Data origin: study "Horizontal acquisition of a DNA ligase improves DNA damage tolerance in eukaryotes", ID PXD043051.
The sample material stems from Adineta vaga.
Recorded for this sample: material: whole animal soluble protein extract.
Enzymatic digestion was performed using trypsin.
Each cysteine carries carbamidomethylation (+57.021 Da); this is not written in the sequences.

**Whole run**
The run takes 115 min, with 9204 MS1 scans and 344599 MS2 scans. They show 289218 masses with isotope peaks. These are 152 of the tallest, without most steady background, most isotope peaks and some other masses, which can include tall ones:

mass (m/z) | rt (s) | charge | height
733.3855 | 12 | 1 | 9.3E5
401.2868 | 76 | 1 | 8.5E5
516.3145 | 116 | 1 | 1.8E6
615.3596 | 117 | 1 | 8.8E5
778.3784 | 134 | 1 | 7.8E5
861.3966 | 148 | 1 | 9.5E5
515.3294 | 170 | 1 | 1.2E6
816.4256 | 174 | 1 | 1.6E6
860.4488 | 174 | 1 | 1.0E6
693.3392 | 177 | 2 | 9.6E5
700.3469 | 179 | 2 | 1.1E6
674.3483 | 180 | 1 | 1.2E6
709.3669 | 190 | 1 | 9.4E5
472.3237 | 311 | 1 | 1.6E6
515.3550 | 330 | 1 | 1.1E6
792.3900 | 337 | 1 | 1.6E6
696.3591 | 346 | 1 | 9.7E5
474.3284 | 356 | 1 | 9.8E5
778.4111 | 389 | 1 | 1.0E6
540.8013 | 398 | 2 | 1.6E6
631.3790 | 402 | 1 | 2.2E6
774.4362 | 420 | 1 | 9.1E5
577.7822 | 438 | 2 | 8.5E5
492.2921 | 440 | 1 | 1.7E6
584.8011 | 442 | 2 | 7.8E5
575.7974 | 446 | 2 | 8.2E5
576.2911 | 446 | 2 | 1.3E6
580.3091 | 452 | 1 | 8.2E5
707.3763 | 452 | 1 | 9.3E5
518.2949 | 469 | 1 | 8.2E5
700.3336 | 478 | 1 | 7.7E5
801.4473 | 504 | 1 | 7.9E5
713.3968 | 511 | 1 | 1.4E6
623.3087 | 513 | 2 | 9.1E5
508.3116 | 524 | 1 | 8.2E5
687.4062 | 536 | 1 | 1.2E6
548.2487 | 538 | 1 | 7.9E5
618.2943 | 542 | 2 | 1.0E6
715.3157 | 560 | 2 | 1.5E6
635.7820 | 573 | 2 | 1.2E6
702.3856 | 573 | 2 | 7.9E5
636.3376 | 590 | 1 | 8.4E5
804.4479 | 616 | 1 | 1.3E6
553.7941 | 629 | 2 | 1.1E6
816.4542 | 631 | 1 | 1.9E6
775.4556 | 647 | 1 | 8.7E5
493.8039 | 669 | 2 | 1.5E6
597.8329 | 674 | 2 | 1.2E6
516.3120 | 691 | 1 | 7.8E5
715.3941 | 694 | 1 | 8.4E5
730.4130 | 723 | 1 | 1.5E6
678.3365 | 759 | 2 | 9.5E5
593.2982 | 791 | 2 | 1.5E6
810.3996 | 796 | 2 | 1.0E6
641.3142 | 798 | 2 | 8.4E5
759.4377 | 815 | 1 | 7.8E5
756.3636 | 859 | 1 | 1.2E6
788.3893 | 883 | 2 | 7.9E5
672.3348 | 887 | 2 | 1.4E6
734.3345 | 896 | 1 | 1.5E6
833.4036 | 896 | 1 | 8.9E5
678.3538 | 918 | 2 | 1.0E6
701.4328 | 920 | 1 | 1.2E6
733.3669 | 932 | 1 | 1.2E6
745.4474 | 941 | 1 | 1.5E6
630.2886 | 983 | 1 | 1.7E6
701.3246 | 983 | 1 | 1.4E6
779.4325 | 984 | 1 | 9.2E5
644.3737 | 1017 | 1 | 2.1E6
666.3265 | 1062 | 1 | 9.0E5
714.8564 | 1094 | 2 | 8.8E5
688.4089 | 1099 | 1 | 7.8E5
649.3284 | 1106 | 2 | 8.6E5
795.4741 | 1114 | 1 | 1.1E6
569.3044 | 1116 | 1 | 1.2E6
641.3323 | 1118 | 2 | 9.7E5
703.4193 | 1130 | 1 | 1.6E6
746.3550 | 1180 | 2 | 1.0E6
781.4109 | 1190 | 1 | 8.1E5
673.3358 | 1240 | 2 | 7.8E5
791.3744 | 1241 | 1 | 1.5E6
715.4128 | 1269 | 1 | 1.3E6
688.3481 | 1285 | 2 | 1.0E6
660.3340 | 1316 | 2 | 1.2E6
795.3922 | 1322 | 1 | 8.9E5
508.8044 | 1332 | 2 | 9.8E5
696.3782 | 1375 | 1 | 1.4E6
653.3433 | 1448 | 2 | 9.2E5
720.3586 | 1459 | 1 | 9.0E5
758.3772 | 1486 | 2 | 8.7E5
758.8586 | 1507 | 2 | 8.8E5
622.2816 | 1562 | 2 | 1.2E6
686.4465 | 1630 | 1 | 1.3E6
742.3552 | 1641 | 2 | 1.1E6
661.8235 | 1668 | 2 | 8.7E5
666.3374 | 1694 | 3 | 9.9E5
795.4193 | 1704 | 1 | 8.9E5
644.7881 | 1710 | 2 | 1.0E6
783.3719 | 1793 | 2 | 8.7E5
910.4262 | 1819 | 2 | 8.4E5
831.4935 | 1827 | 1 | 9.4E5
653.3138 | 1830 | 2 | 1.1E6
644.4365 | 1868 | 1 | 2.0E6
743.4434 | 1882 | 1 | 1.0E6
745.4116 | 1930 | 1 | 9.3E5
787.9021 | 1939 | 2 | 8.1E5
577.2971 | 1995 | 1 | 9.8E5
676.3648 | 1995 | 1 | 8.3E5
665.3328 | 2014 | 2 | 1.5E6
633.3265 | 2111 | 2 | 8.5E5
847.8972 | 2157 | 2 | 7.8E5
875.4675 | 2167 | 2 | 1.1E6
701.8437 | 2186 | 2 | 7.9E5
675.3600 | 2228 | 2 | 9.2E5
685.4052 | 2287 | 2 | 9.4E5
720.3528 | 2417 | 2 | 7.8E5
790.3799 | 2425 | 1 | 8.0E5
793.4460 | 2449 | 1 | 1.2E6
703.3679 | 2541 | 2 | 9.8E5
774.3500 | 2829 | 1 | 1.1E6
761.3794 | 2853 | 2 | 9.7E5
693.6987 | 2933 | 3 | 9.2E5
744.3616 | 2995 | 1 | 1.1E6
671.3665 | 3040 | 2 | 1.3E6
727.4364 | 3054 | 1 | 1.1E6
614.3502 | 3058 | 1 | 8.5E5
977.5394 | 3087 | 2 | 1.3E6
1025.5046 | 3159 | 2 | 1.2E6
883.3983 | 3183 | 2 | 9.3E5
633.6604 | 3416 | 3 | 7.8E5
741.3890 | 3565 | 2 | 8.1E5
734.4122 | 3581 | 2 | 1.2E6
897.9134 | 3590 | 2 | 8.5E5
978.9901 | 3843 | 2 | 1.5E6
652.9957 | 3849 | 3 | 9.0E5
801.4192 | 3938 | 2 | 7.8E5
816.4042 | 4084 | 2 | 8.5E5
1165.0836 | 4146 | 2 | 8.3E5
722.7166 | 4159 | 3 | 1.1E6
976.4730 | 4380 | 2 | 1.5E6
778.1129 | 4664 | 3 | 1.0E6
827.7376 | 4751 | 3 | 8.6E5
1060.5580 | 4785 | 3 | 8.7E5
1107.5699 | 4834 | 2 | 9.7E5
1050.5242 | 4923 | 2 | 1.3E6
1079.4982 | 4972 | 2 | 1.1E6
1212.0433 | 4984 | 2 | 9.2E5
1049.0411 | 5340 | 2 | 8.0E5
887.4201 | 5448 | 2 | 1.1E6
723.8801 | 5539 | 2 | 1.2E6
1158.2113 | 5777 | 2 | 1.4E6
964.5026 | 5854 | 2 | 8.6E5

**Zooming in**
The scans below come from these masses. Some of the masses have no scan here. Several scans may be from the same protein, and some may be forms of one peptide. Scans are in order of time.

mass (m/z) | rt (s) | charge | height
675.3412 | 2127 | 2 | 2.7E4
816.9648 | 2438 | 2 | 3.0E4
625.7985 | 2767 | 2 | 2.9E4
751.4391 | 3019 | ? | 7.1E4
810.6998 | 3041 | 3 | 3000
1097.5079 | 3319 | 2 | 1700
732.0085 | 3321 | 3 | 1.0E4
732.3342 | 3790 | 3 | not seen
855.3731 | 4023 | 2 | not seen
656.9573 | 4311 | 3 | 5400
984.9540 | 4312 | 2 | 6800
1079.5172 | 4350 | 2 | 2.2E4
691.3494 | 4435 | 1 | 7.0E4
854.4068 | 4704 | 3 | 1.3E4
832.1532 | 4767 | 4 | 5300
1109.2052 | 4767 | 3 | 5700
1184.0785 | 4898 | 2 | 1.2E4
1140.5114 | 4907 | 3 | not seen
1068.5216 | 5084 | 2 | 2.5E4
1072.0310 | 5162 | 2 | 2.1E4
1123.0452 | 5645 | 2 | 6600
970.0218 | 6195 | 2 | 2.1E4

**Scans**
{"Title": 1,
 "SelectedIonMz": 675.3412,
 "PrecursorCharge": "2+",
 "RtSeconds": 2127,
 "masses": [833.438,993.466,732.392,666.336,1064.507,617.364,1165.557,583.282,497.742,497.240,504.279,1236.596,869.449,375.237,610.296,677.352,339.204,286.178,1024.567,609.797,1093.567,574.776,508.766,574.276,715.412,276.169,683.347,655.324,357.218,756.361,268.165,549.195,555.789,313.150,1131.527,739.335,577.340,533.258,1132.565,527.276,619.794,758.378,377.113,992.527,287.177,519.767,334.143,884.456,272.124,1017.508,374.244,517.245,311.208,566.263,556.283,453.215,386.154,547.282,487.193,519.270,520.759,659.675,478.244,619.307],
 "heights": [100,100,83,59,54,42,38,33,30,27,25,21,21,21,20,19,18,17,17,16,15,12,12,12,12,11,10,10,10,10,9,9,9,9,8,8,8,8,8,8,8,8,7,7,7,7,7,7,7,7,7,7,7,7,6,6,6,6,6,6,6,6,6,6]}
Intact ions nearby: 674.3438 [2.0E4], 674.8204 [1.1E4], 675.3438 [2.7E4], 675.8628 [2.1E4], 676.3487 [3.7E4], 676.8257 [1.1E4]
Call: IATACTDIEVTR
Posterior probability: 99%
Source protein: Mitochondrial-processing peptidase subunit beta (EDS130_LOCUS20840, A0A814Q9Y1, Adineta ricciae)
Peak annotations: {"268.17": "b3-H2O", "276.17": "y2", "286.18": "b3", "339.20": "b4-H2O", "357.22": "b4", "375.24": "y3", "377.11": "int(CTD)", "497.24": "y8^2", "497.74": "y8^2 isotope", "504.28": "y4", "517.25": "b5", "574.28": "y10-H2O^2", "574.78": "y10-H2O^2 isotope", "583.28": "y10^2", "609.80": "y11-H2O^2", "610.30": "y11-H2O^2 isotope", "617.36": "y5", "666.34": "precursor-H2O^2", "732.39": "y6", "833.44": "y7", "993.47": "y8", "1064.51": "y9", "1165.56": "y10", "1236.60": "y11"}

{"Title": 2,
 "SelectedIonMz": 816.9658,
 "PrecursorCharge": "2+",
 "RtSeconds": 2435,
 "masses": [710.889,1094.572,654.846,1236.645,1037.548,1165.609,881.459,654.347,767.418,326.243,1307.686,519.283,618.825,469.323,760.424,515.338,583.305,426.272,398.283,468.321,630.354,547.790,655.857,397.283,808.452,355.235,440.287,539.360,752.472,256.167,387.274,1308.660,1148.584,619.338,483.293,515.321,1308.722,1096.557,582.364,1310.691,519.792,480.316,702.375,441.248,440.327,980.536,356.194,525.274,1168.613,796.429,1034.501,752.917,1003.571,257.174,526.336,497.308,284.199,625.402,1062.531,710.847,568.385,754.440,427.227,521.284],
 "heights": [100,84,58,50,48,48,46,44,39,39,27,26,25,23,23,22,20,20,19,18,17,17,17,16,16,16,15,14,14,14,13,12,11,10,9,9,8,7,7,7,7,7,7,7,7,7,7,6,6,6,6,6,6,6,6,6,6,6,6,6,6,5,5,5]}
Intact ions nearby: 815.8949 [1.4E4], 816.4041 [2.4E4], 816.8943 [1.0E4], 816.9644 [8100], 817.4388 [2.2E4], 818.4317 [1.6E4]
Call: IVLAAAGGVNHDQLVR
Posterior probability: 99%
Source protein: Mitochondrial-processing peptidase subunit beta (EDS130_LOCUS20840, A0A814Q9Y1, Adineta ricciae)
Peak annotations: {"256.17": "int(LAA)", "284.20": "int(VLA)", "326.24": "b3", "355.24": "int(VLAA)", "387.27": "y3", "397.28": "b4", "440.33": "a5", "468.32": "b5", "515.34": "y4", "519.28": "y9^2", "539.36": "b6", "547.79": "y10^2", "583.31": "y11^2", "618.83": "y12^2", "630.35": "y5", "654.35": "y13^2", "654.85": "y13^2 isotope", "702.38": "y14-NH3^2", "710.89": "y14^2", "752.47": "b9", "760.42": "y15^2", "767.42": "y6", "808.45": "precursor-NH3^2", "881.46": "y7", "980.54": "y8", "1003.57": "b11", "1037.55": "y9", "1094.57": "y10", "1148.58": "y11-NH3", "1165.61": "y11", "1236.65": "y12", "1307.69": "y13"}

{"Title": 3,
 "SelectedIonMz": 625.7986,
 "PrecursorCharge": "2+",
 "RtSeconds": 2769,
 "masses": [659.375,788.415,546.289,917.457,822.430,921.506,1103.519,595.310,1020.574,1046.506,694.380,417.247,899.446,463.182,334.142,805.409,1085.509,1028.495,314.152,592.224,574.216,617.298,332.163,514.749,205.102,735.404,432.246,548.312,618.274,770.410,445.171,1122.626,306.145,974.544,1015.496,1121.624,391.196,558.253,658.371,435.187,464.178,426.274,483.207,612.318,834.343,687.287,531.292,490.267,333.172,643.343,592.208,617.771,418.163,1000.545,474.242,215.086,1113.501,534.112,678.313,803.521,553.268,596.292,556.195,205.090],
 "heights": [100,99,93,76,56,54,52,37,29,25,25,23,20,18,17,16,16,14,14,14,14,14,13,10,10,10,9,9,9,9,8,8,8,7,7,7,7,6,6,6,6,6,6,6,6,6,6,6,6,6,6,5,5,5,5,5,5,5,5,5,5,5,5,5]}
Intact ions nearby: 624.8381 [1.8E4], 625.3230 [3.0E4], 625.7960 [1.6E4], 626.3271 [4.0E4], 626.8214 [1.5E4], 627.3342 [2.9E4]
Call: FGEEEIELER
Posterior probability: 99%
Source protein: Mitochondrial-processing peptidase subunit beta (EDS130_LOCUS20840, A0A814Q9Y1, Adineta ricciae)
Peak annotations: {"306.15": "a3", "334.14": "b3", "417.25": "y3", "435.19": "a4", "445.17": "b4-H2O", "463.18": "b4", "514.75": "y8-H2O^2", "546.29": "y4", "574.22": "b5-H2O", "592.22": "b5", "659.38": "y5", "770.41": "y6-H2O", "788.42": "y6", "834.34": "b7", "899.45": "y7-H2O", "917.46": "y7", "1028.50": "y8-H2O", "1046.51": "y8", "1085.51": "y9-H2O", "1103.52": "y9"}

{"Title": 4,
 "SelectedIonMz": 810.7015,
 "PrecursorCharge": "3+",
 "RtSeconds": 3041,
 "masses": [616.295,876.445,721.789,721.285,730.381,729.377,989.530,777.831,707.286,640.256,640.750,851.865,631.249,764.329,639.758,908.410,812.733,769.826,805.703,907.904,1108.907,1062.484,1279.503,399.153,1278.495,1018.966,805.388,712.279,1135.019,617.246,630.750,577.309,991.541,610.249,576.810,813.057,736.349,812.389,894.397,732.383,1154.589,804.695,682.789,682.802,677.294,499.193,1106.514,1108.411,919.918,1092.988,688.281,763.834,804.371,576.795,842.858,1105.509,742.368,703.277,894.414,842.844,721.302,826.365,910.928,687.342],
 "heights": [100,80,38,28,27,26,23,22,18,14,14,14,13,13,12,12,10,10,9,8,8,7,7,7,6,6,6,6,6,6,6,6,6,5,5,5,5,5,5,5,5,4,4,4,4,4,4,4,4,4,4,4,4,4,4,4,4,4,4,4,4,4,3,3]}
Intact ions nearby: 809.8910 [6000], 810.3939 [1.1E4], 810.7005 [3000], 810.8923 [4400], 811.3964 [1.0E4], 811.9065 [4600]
Call: YGSSSQSDHNSGAYLFLPDGEAK
Posterior probability: 60%
Alternatives: YGSSSQSDHNSGAYLFIPDGEAK (prob. 30%)
Source protein: Alpha-mannosidase (XAT740_LOCUS9589, A0A814BKX5, Adineta ricciae)
Peak annotations (first sequence): {"399.15": "int(PDGE)", "576.80": "y10^2", "610.25": "b6", "616.30": "y6", "630.75": "b13-H2O^2", "631.25": "b13-NH3^2", "639.76": "b13^2", "640.26": "b13^2 isotope", "712.28": "b14-H2O^2", "721.29": "b14^2", "721.79": "b14^2 isotope", "729.38": "y7", "777.83": "b15^2", "804.70": "precursor-H2O^3", "842.84": "b16-NH3^2", "876.45": "y8", "907.90": "b17^2", "908.41": "b17^2 isotope", "910.93": "y17^2", "989.53": "y9", "1105.51": "y21^2", "1278.50": "b13", "1279.50": "b13 isotope"}

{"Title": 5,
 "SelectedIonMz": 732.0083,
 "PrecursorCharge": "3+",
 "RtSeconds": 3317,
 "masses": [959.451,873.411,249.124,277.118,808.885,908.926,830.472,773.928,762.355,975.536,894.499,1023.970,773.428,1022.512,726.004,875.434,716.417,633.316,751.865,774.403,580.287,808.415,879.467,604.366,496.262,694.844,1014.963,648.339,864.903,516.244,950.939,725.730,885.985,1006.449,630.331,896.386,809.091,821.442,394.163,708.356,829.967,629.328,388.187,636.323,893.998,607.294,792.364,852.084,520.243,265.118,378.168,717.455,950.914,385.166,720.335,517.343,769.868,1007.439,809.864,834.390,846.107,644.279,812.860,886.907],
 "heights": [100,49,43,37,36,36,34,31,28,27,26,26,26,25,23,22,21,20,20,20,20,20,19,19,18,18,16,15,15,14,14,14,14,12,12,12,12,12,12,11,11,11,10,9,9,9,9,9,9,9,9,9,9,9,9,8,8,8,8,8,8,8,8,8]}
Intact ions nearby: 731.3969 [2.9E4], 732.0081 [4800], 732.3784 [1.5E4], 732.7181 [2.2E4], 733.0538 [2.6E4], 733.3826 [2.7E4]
Call: FETAENNGTAHFLEHMAFK
Posterior probability: 99%
Source protein: Mitochondrial-processing peptidase subunit beta (EDS130_LOCUS20840, A0A814Q9Y1, Adineta ricciae)
Peak annotations: {"249.12": "a2", "277.12": "b2", "378.17": "b3", "496.26": "y4", "580.29": "y9^2", "607.29": "y10-NH3^2", "633.32": "y5", "694.84": "y12^2", "726.00": "precursor-H2O^3", "751.87": "y13^2", "762.36": "y6", "808.89": "y14^2", "864.90": "y15-NH3^2", "873.41": "y15^2", "875.43": "y7", "908.93": "y16^2", "950.91": "b17^2", "950.94": "y17-NH3^2", "959.45": "y17^2", "1014.96": "y18-H2O^2", "1022.51": "y8", "1023.97": "y18^2"}

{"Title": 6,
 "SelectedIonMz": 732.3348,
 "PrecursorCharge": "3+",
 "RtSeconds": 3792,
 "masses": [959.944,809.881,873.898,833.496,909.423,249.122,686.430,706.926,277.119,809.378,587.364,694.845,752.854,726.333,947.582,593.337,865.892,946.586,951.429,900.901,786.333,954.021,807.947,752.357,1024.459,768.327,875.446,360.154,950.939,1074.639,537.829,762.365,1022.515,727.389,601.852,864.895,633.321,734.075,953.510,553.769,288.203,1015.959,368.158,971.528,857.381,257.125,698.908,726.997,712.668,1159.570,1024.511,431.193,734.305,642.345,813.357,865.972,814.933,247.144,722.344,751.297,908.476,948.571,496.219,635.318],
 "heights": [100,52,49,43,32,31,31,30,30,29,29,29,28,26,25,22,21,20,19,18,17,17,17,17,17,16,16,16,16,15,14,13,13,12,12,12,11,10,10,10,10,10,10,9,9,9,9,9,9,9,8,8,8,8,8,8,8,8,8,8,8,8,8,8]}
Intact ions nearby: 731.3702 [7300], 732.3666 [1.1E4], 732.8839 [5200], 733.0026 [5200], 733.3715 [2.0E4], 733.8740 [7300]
Relative to scan 5, the neutral mass is about 0.98 Da heavier. Recurring here: scan 5's b2, y5, y6, y7, y8 and y12^2. Shifted by that mass, divided by the ion's charge: that scan's y13^2 to 752.36, y14^2 to 809.38, y15^2 to 873.90, y16^2 to 909.42, y17^2 to 959.94.
Call: FETAENN[Deamidated]GTAHFLEHMAFK
Posterior probability: 98%
Source protein: Mitochondrial-processing peptidase subunit beta (EDS130_LOCUS20840, A0A814Q9Y1, Adineta ricciae)
Peak annotations: {"249.12": "a2", "277.12": "b2", "360.15": "b3-H2O", "431.19": "b4-H2O", "633.32": "y5", "694.85": "y12^2", "726.33": "precursor-H2O^3", "752.36": "y13^2", "752.85": "y13^2 isotope", "762.37": "y6", "809.38": "y14^2", "809.88": "y14^2 isotope", "864.90": "y15-H2O^2", "873.90": "y15^2", "875.45": "y7", "900.90": "y16-NH3^2", "909.42": "y16^2", "950.94": "y17-H2O^2", "951.43": "y17-NH3^2", "959.94": "y17^2", "1015.96": "y18-NH3^2", "1022.52": "y8", "1024.46": "y18^2", "1159.57": "y9"}

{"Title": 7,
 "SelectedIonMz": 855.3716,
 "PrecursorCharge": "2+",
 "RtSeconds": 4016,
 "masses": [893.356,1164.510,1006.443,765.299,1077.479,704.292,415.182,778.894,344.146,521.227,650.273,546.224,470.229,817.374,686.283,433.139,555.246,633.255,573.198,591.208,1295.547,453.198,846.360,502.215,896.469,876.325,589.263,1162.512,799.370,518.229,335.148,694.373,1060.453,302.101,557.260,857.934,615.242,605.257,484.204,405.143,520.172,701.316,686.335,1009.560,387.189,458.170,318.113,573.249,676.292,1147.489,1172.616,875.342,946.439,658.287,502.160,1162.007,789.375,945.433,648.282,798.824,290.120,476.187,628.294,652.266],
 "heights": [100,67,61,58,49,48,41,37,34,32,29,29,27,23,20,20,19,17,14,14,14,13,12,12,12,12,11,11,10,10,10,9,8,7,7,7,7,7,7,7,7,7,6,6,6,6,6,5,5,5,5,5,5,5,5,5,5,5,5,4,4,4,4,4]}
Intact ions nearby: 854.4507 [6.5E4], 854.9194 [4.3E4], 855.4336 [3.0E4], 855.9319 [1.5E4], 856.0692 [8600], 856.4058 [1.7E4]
Call: IDDAMSAIQDEWCR
Posterior probability: 80%
Alternatives: IDDAMSALQDEWCR (prob. 20%)
Source protein: Mitochondrial-processing peptidase subunit beta (EDS130_LOCUS20840, A0A814Q9Y1, Adineta ricciae)
Peak annotations (first sequence): {"302.10": "int(DDA)", "318.11": "int(DAM)", "335.15": "y2", "344.15": "b3", "387.19": "a4", "405.14": "int(DAMS)", "415.18": "b4", "433.14": "int(DDAM)", "518.23": "a5", "521.23": "y3", "546.22": "b5", "605.26": "a6", "615.24": "b6-H2O", "633.26": "b6", "648.28": "y10^2", "650.27": "y4", "676.29": "a7", "686.28": "b7-H2O", "704.29": "b7", "765.30": "y5", "798.82": "y13^2", "799.37": "b8-H2O", "817.37": "b8", "846.36": "precursor-H2O^2", "875.34": "y6-H2O", "876.33": "y6-NH3", "893.36": "y6", "945.43": "b9", "946.44": "b9 isotope", "1006.44": "y7", "1060.45": "b10", "1077.48": "y8", "1147.49": "y9-NH3", "1164.51": "y9", "1295.55": "y10"}

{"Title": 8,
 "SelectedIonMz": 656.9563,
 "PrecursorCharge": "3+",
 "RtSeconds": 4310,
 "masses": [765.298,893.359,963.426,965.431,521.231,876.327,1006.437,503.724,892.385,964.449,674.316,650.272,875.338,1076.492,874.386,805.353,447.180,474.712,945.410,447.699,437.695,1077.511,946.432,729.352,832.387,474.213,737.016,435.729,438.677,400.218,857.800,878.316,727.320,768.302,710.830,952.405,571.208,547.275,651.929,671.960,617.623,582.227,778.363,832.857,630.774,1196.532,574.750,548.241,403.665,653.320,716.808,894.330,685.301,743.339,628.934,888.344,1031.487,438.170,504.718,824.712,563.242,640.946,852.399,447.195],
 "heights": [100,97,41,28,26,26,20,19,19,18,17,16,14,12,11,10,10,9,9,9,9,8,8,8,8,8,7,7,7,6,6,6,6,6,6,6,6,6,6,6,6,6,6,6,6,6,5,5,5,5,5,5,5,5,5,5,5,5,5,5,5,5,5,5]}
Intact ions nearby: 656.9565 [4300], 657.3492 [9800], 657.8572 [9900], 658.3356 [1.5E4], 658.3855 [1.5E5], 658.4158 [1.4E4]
Call: MKIDDAMSAIQDEWCR
Posterior probability: 99%
Source protein: Mitochondrial-processing peptidase subunit beta (EDS130_LOCUS20840, A0A814Q9Y1, Adineta ricciae)
Peak annotations: {"400.22": "int(SAIQ)", "437.70": "b8-H2O^2", "438.17": "y6-H2O^2", "438.68": "y6-NH3^2", "447.18": "y6^2", "503.72": "y7^2", "521.23": "y3", "650.27": "y4", "674.32": "b6", "765.30": "y5", "805.35": "b7", "874.39": "b8-H2O", "875.34": "y6-H2O", "876.33": "y6-NH3", "892.39": "b8", "893.36": "y6", "945.41": "b9-H2O", "963.43": "b9", "1006.44": "y7", "1076.49": "b10"}

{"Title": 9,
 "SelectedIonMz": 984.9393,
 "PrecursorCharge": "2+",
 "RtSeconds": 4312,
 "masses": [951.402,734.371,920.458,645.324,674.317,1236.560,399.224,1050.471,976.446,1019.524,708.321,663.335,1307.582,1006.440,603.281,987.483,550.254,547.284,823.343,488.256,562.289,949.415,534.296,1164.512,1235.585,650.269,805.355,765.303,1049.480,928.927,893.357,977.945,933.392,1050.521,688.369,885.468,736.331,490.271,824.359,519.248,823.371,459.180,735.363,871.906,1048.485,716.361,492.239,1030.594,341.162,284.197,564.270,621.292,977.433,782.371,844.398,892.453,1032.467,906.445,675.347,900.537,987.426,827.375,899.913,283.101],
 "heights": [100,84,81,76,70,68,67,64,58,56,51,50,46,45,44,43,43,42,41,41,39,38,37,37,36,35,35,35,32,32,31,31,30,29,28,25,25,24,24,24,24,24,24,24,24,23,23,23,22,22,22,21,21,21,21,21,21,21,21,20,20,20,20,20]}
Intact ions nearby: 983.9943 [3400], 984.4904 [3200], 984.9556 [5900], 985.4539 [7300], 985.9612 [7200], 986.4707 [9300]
Same neutral mass as scan 8, at another charge and at about the same time. Recurring here: that scan's b6, b7, y4, y5, y6 and y7.
Call: MKIDDAMSAIQDEWCR
Posterior probability: 99%
Source protein: Mitochondrial-processing peptidase subunit beta (EDS130_LOCUS20840, A0A814Q9Y1, Adineta ricciae)
Peak annotations: {"488.26": "b4", "603.28": "b5", "650.27": "y4", "674.32": "b6", "765.30": "y5", "805.36": "b7", "893.36": "y6", "1006.44": "y7", "1164.51": "y9"}

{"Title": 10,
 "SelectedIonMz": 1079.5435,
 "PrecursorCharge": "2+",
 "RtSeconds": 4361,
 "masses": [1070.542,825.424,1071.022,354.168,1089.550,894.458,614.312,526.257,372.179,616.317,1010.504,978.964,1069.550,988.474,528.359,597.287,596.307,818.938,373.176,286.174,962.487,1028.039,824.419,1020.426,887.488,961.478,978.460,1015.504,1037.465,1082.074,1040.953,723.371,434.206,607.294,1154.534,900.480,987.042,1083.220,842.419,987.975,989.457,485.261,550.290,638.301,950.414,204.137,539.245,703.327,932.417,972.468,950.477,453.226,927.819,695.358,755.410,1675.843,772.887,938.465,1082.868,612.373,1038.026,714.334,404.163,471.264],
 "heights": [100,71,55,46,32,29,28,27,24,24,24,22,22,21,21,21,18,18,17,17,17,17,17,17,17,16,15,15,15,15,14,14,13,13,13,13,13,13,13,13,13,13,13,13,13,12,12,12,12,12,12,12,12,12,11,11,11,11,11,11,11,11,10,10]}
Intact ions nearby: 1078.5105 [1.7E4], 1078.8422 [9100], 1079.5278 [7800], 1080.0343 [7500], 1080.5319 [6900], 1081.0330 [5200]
Call: ELELEVENLGAHLNAYTSR
Posterior probability: 99%
Source protein: Mitochondrial-processing peptidase subunit beta (EDS130_LOCUS20840, A0A814Q9Y1, Adineta ricciae)
Peak annotations: {"354.17": "b3-H2O", "372.18": "b3", "485.26": "b4", "526.26": "y4", "596.31": "b5-H2O", "614.31": "b5", "695.36": "b6-H2O", "723.37": "y13^2", "772.89": "y14^2", "824.42": "y7", "842.42": "b7", "938.47": "b8-H2O", "961.48": "y8", "962.49": "y8 isotope", "1015.50": "y9-NH3", "1069.55": "b9", "1070.54": "precursor-H2O^2", "1071.02": "precursor-NH3^2", "1089.55": "y10"}

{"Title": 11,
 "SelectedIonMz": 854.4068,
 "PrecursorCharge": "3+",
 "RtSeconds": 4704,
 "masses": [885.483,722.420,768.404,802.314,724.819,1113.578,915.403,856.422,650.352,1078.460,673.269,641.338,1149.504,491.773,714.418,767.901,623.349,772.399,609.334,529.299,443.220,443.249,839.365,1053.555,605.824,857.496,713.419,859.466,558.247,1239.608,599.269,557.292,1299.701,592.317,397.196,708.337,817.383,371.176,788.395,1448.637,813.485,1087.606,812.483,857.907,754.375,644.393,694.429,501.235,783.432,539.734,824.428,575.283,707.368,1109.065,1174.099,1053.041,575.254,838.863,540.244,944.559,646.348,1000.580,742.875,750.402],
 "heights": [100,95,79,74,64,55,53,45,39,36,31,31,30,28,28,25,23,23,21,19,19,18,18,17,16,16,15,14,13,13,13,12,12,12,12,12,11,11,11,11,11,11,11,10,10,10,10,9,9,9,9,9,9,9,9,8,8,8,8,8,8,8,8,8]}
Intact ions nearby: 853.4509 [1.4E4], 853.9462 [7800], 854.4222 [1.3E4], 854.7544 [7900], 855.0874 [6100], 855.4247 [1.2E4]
Call: IPLQGNVYPMPAMAYIEDDHMR
Posterior probability: 65%
Alternatives: LPLQGNVYPMPAMAYIEDDHMR (prob. 30%)
Source protein: Alpha-mannosidase (XAT740_LOCUS9589, A0A814BKX5, Adineta ricciae)
Peak annotations (first sequence): {"371.18": "int(PAMA)", "443.22": "y3", "539.73": "y8^2", "540.24": "y4-H2O", "558.25": "y4", "575.25": "y9^2", "599.27": "int(PMPAMA)", "609.33": "int(PLQGNV)", "623.35": "b6", "673.27": "y5", "694.43": "a7", "722.42": "b7", "724.82": "y12^2", "802.31": "y6", "838.86": "y14^2", "885.48": "b8", "915.40": "y7", "1078.46": "y8", "1113.58": "b10", "1149.50": "y9", "1448.64": "y12"}

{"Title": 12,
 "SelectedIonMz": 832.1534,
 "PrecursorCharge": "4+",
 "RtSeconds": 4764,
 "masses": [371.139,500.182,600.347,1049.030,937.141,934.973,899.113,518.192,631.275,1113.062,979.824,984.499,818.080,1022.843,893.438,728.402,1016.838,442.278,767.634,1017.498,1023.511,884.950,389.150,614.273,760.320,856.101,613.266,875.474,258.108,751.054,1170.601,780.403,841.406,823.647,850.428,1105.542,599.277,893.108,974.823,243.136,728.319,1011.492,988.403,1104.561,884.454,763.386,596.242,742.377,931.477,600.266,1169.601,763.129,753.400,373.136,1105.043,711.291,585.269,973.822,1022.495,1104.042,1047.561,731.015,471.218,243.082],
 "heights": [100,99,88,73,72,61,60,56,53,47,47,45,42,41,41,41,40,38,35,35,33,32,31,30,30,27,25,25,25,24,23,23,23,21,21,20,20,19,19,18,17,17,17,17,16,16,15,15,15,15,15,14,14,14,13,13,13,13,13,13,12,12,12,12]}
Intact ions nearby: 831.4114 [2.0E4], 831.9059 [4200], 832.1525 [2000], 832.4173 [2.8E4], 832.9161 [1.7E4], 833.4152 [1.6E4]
Call: EMQEIENNLQEVTFDHLHATAFQGTPLGR
Posterior probability: 99%
Source protein: Mitochondrial-processing peptidase subunit beta (EDS130_LOCUS20840, A0A814Q9Y1, Adineta ricciae)
Peak annotations: {"243.08": "b2-H2O", "243.14": "int(EI)", "258.11": "int(QE)", "371.14": "b3-H2O", "389.15": "b3", "442.28": "y4", "471.22": "int(IENN)", "500.18": "b4-H2O", "518.19": "b4", "600.35": "y6", "613.27": "b5-H2O", "631.28": "b5", "728.40": "y7", "742.38": "y20^3", "753.40": "y14^2", "760.32": "b6", "818.08": "y22^3", "856.10": "y23^3", "875.47": "y8", "884.45": "y16^2", "884.95": "y16^2 isotope", "899.11": "y24^3", "934.97": "y17^2", "979.82": "y26^3", "984.50": "y18^2", "988.40": "b8", "1022.50": "y27^3", "1047.56": "y10", "1049.03": "y19^2", "1104.04": "y20-H2O^2", "1104.56": "y20-NH3^2", "1113.06": "y20^2", "1169.60": "y21^2"}

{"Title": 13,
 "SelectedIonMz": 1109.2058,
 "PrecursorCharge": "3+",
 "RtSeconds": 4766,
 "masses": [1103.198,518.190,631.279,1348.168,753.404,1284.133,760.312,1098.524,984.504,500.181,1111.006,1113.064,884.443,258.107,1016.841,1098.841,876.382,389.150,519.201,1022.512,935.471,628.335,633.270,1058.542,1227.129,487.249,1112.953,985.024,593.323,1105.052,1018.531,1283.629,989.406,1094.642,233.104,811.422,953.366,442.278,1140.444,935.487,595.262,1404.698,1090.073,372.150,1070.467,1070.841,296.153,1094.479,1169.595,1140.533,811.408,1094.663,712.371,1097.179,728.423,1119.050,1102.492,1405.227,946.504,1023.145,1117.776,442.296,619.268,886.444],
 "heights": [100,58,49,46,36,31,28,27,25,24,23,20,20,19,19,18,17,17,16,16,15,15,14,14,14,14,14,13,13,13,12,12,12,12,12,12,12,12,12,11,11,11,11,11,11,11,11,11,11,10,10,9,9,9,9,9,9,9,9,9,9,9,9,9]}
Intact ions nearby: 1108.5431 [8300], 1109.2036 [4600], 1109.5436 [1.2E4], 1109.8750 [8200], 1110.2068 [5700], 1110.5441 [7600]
The same neutral mass as scan 12, at another charge and at about the same time. The peaks in common include that scan's b5, b6, y4, y14^2, y16^2, y18^2, y20^2 and y21^2.
Call: EMQEIENNLQEVTFDHLHATAFQGTPLGR
Posterior probability: 90%
Source protein: Mitochondrial-processing peptidase subunit beta (EDS130_LOCUS20840, A0A814Q9Y1, Adineta ricciae)
Peak annotations: {"258.11": "int(QE)", "389.15": "b3", "442.28": "y4", "500.18": "b4-H2O", "518.19": "b4", "628.34": "y12^2", "631.28": "b5", "753.40": "y14^2", "760.31": "b6", "884.44": "y16^2", "946.50": "y9", "984.50": "y18^2", "1103.20": "precursor-H2O^3", "1113.06": "y20^2", "1169.60": "y21^2", "1283.63": "y23^2", "1284.13": "y23^2 isotope", "1348.17": "y24^2", "1404.70": "y25^2"}

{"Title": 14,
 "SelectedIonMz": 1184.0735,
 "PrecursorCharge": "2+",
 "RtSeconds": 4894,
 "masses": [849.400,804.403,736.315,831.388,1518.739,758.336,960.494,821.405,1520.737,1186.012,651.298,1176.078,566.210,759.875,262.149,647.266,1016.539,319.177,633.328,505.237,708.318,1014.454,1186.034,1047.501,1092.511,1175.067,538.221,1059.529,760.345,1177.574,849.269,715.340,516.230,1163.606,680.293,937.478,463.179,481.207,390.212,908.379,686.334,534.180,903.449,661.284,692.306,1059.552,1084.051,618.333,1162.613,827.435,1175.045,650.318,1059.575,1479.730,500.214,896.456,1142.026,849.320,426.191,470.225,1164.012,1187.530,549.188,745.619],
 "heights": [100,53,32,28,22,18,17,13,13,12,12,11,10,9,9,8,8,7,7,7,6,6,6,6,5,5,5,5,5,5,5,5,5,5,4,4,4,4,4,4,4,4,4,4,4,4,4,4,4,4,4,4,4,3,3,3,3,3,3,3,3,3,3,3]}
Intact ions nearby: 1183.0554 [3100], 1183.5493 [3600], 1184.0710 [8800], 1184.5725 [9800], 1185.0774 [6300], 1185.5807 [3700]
Call: IASEDYGLPTCTVGVWIDAGSR
Posterior probability: 99%
Source protein: Mitochondrial-processing peptidase subunit beta (EDS130_LOCUS20840, A0A814Q9Y1, Adineta ricciae)
Peak annotations: {"262.15": "y2", "319.18": "y3", "390.21": "y4", "505.24": "y5", "516.23": "b5", "661.28": "b6-H2O", "708.32": "a7", "736.32": "b7", "759.88": "y14^2", "804.40": "y7", "821.41": "a8", "831.39": "b8-H2O", "849.40": "b8", "960.49": "y9", "1047.50": "b10", "1059.55": "y10", "1175.07": "precursor-H2O^2", "1518.74": "y14"}

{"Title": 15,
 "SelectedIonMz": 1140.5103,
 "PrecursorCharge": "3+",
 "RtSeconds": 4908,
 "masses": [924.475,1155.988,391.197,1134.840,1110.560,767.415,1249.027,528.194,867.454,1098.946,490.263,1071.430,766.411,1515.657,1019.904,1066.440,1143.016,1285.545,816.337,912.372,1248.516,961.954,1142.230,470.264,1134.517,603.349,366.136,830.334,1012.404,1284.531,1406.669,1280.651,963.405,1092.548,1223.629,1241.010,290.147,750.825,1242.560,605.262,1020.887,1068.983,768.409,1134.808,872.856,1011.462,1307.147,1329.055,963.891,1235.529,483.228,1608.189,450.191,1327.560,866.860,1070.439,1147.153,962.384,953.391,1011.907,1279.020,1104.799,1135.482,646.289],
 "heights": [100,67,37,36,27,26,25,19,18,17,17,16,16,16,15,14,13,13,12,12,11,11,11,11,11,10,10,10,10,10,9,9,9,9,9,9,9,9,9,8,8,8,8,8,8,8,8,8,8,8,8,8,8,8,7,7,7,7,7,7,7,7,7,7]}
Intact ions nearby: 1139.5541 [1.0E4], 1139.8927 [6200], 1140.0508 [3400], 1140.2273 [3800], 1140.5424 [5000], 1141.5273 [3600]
Call: YNLCHSYQAFNTCYTDTGLWGTYLVTDR
Posterior probability: 99%
Source protein: Mitochondrial-processing peptidase subunit beta (EDS130_LOCUS20840, A0A814Q9Y1, Adineta ricciae)
Peak annotations: {"290.15": "y2", "391.20": "b3", "490.26": "y4", "603.35": "y5", "766.41": "y6", "830.33": "b13^2", "867.45": "y7", "924.48": "y8", "953.39": "b15-H2O^2", "962.38": "b15^2", "1011.46": "y17^2", "1019.90": "b16^2", "1066.44": "b8", "1070.44": "b17^2", "1092.55": "y9-H2O", "1098.95": "b18^2", "1110.56": "y9", "1134.52": "precursor-H2O^3", "1134.84": "precursor-NH3^3", "1223.63": "y10", "1248.52": "b20^2", "1249.03": "b20^2 isotope", "1280.65": "y11", "1284.53": "b10", "1285.55": "b10 isotope", "1327.56": "b22^2"}

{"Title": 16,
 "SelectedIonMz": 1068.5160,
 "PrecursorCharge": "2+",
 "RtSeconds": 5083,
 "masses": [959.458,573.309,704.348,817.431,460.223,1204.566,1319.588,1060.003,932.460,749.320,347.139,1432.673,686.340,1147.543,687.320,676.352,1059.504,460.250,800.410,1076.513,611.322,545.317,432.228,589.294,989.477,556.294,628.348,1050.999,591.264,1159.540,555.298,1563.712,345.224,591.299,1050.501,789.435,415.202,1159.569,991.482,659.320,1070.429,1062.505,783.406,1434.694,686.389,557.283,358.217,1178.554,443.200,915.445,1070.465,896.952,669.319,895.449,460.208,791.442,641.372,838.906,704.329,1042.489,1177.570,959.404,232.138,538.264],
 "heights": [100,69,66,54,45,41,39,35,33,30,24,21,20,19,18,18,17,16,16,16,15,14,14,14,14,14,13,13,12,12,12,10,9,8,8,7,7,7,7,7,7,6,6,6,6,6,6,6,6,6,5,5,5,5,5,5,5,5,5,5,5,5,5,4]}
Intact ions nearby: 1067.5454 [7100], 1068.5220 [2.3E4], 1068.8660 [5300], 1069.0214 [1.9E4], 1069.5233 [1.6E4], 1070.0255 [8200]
Call: TNMLLMLDGSTPICEDIGR
Posterior probability: 99%
Source protein: Mitochondrial-processing peptidase subunit beta (EDS130_LOCUS20840, A0A814Q9Y1, Adineta ricciae)
Peak annotations: {"232.14": "y2", "345.22": "y3", "347.14": "b3", "358.22": "int(MLL)", "432.23": "a4", "443.20": "b4-NH3", "460.22": "b4", "460.25": "y4", "555.30": "b5-H2O", "573.31": "b5", "589.29": "y5", "676.35": "a6", "686.34": "b6-H2O", "687.32": "b6-NH3", "704.35": "b6", "749.32": "y6", "789.44": "a7", "800.41": "b7-NH3", "817.43": "b7", "838.91": "y15^2", "895.45": "y16^2", "932.46": "b8", "959.46": "y8", "989.48": "b9", "1042.49": "y9-H2O", "1059.50": "precursor-H2O^2", "1060.00": "precursor-NH3^2", "1076.51": "b10", "1147.54": "y10", "1159.54": "b11-H2O", "1177.57": "b11", "1204.57": "y11", "1319.59": "y12", "1432.67": "y13", "1563.71": "y14"}

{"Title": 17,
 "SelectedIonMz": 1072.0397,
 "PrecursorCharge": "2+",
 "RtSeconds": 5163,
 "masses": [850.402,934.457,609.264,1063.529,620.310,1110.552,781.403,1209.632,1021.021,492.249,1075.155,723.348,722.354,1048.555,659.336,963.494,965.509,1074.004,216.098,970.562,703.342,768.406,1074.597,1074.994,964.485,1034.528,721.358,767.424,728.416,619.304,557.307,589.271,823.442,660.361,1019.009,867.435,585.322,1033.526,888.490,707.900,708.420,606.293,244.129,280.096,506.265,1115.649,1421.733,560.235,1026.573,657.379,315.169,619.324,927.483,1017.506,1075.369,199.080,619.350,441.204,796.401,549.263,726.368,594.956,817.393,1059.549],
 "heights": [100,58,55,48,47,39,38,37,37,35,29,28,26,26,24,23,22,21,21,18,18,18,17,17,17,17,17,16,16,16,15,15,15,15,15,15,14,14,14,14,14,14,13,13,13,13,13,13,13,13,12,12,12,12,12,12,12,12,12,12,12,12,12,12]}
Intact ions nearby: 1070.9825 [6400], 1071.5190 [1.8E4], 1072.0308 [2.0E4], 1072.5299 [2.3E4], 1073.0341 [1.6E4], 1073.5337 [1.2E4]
Call: SQLYQTNVVFIQLGDDFR
Posterior probability: 99%
Source protein: Alpha-mannosidase (XAT740_LOCUS9589, A0A814BKX5, Adineta ricciae)
Peak annotations: {"216.10": "b2", "315.17": "int(TNV)", "492.25": "b4", "506.27": "int(LYQT)", "609.26": "y5", "620.31": "b5", "703.34": "b6-H2O", "721.36": "b6", "722.35": "y6", "817.39": "b7-H2O", "850.40": "y7", "934.46": "b8", "963.49": "y8", "964.49": "y16^2", "1033.53": "b9", "1034.53": "b9 isotope", "1063.53": "precursor-NH3^2", "1110.55": "y9", "1209.63": "y10", "1421.73": "b12"}

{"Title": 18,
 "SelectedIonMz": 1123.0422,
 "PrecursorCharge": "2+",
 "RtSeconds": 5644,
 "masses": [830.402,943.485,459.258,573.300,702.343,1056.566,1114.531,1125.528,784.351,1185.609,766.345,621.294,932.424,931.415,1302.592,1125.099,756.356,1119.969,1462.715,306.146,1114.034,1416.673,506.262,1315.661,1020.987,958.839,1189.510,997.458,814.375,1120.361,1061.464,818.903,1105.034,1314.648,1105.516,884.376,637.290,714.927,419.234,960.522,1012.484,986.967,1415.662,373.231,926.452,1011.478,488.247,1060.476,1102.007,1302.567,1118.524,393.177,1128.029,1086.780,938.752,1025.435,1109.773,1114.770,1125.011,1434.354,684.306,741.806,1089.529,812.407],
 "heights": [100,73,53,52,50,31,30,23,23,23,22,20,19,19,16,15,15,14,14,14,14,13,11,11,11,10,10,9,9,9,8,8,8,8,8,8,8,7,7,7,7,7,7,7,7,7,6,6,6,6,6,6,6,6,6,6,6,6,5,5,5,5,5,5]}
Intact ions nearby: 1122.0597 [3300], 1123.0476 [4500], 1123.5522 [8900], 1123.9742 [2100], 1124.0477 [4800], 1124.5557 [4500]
Call: FGTLSDYFEELLRNTPQSQ
Posterior probability: 98%
Source protein: Alpha-mannosidase (XAT740_LOCUS9589, A0A814BKX5, Adineta ricciae)
Peak annotations: {"306.15": "b3", "419.23": "b4", "488.25": "b5-H2O", "506.26": "b5", "621.29": "b6", "756.36": "a7", "766.35": "b7-H2O", "784.35": "b7", "812.41": "y7-H2O", "830.40": "y7", "926.45": "y8-NH3", "931.42": "b8", "932.42": "b8 isotope", "943.49": "y8", "1012.48": "y17-NH3^2", "1020.99": "y17^2", "1056.57": "y9", "1060.48": "b9", "1114.03": "precursor-H2O^2", "1114.53": "precursor-NH3^2", "1185.61": "y10", "1189.51": "b10", "1302.59": "b11", "1314.65": "y11", "1315.66": "y11 isotope", "1415.66": "b12"}

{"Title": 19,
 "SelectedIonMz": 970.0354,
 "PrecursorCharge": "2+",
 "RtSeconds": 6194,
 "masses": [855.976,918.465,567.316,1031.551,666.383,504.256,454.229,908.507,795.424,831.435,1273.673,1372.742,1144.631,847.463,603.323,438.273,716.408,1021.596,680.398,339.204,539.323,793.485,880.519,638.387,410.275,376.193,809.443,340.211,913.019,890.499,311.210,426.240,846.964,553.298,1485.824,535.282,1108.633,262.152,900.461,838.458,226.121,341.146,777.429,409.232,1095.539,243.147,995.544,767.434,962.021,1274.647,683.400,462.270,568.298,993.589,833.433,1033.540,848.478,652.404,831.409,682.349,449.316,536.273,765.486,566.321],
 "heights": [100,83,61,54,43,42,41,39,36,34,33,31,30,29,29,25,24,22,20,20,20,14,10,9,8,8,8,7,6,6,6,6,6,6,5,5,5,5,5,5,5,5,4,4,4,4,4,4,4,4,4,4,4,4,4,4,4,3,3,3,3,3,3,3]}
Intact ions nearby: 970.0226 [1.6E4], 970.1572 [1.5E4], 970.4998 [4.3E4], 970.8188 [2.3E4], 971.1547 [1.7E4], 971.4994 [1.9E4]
Call: DLPQIVELLSDIVQNSR
Posterior probability: 99%
Source protein: Mitochondrial-processing peptidase subunit beta (EDS130_LOCUS20840, A0A814Q9Y1, Adineta ricciae)
Peak annotations: {"226.12": "int(PQ)", "262.15": "y2", "339.20": "int(LPQ)", "376.19": "y3", "438.27": "int(PQIV)", "454.23": "b4", "504.26": "y4", "539.32": "a5", "567.32": "b5", "603.32": "y5", "638.39": "a6", "666.38": "b6", "680.40": "int(PQIVEL)", "716.41": "y6", "767.43": "a7", "795.42": "b7", "831.44": "y7", "846.96": "y15-H2O^2", "847.46": "y15-NH3^2", "855.98": "y15^2", "880.52": "a8", "890.50": "b8-H2O", "900.46": "y8-H2O", "908.51": "b8", "918.47": "y8", "1021.60": "b9", "1031.55": "y9", "1108.63": "b10", "1144.63": "y10", "1273.67": "y11", "1372.74": "y12", "1485.82": "y13"}

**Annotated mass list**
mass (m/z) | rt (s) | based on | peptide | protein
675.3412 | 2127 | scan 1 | IATACTDIEVTR | Mitochondrial-processing peptidase subunit beta (A0A814Q9Y1)
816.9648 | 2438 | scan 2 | IVLAAAGGVNHDQLVR | Mitochondrial-processing peptidase subunit beta (A0A814Q9Y1)
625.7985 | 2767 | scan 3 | FGEEEIELER | Mitochondrial-processing peptidase subunit beta (A0A814Q9Y1)
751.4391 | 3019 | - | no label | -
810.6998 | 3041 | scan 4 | YGSSSQSDHNSGAYLFLPDGEAK (I or L uncertain) | Alpha-mannosidase (A0A814BKX5)
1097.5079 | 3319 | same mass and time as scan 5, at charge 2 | FETAENNGTAHFLEHMAFK | Mitochondrial-processing peptidase subunit beta (A0A814Q9Y1)
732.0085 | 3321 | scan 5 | FETAENNGTAHFLEHMAFK | Mitochondrial-processing peptidase subunit beta (A0A814Q9Y1)
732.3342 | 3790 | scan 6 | FETAENN[Deamidated]GTAHFLEHMAFK | Mitochondrial-processing peptidase subunit beta (A0A814Q9Y1)
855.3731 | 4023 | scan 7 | IDDAMSAIQDEWCR (I or L uncertain) | Mitochondrial-processing peptidase subunit beta (A0A814Q9Y1)
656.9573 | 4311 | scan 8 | MKIDDAMSAIQDEWCR | Mitochondrial-processing peptidase subunit beta (A0A814Q9Y1)
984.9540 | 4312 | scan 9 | MKIDDAMSAIQDEWCR | Mitochondrial-processing peptidase subunit beta (A0A814Q9Y1)
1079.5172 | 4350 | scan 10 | ELELEVENLGAHLNAYTSR | Mitochondrial-processing peptidase subunit beta (A0A814Q9Y1)
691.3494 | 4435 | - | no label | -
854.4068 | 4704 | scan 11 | IPLQGNVYPMPAMAYIEDDHMR (I or L uncertain) | Alpha-mannosidase (A0A814BKX5)
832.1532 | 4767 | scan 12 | EMQEIENNLQEVTFDHLHATAFQGTPLGR | Mitochondrial-processing peptidase subunit beta (A0A814Q9Y1)
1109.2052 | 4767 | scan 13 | EMQEIENNLQEVTFDHLHATAFQGTPLGR | Mitochondrial-processing peptidase subunit beta (A0A814Q9Y1)
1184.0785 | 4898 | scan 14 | IASEDYGLPTCTVGVWIDAGSR | Mitochondrial-processing peptidase subunit beta (A0A814Q9Y1)
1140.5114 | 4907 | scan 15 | YNLCHSYQAFNTCYTDTGLWGTYLVTDR | Mitochondrial-processing peptidase subunit beta (A0A814Q9Y1)
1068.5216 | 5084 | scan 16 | TNMLLMLDGSTPICEDIGR | Mitochondrial-processing peptidase subunit beta (A0A814Q9Y1)
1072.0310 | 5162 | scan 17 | SQLYQTNVVFIQLGDDFR | Alpha-mannosidase (A0A814BKX5)
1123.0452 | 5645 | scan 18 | FGTLSDYFEELLRNTPQSQ | Alpha-mannosidase (A0A814BKX5)
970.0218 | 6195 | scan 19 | DLPQIVELLSDIVQNSR | Mitochondrial-processing peptidase subunit beta (A0A814Q9Y1)

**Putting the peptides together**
- Scans 1, 2, 3, 5, 6, 7, 8, 9, 10, 12, 13, 14, 15, 16 and 19: 12 peptides of Mitochondrial-processing peptidase subunit beta (EDS130_LOCUS20840, A0A814Q9Y1, Adineta ricciae). These scans cover residues 55-95, 104-122, 135-161, 167-195, 225-240, 330-385 and 392-410 of its 475 residues.
- Scans 4, 11, 17 and 18: 4 peptides of Alpha-mannosidase (XAT740_LOCUS9589, A0A814BKX5, Adineta ricciae). These scans cover residues 387-404, 437-455, 771-793 and 886-907 of its 1135 residues.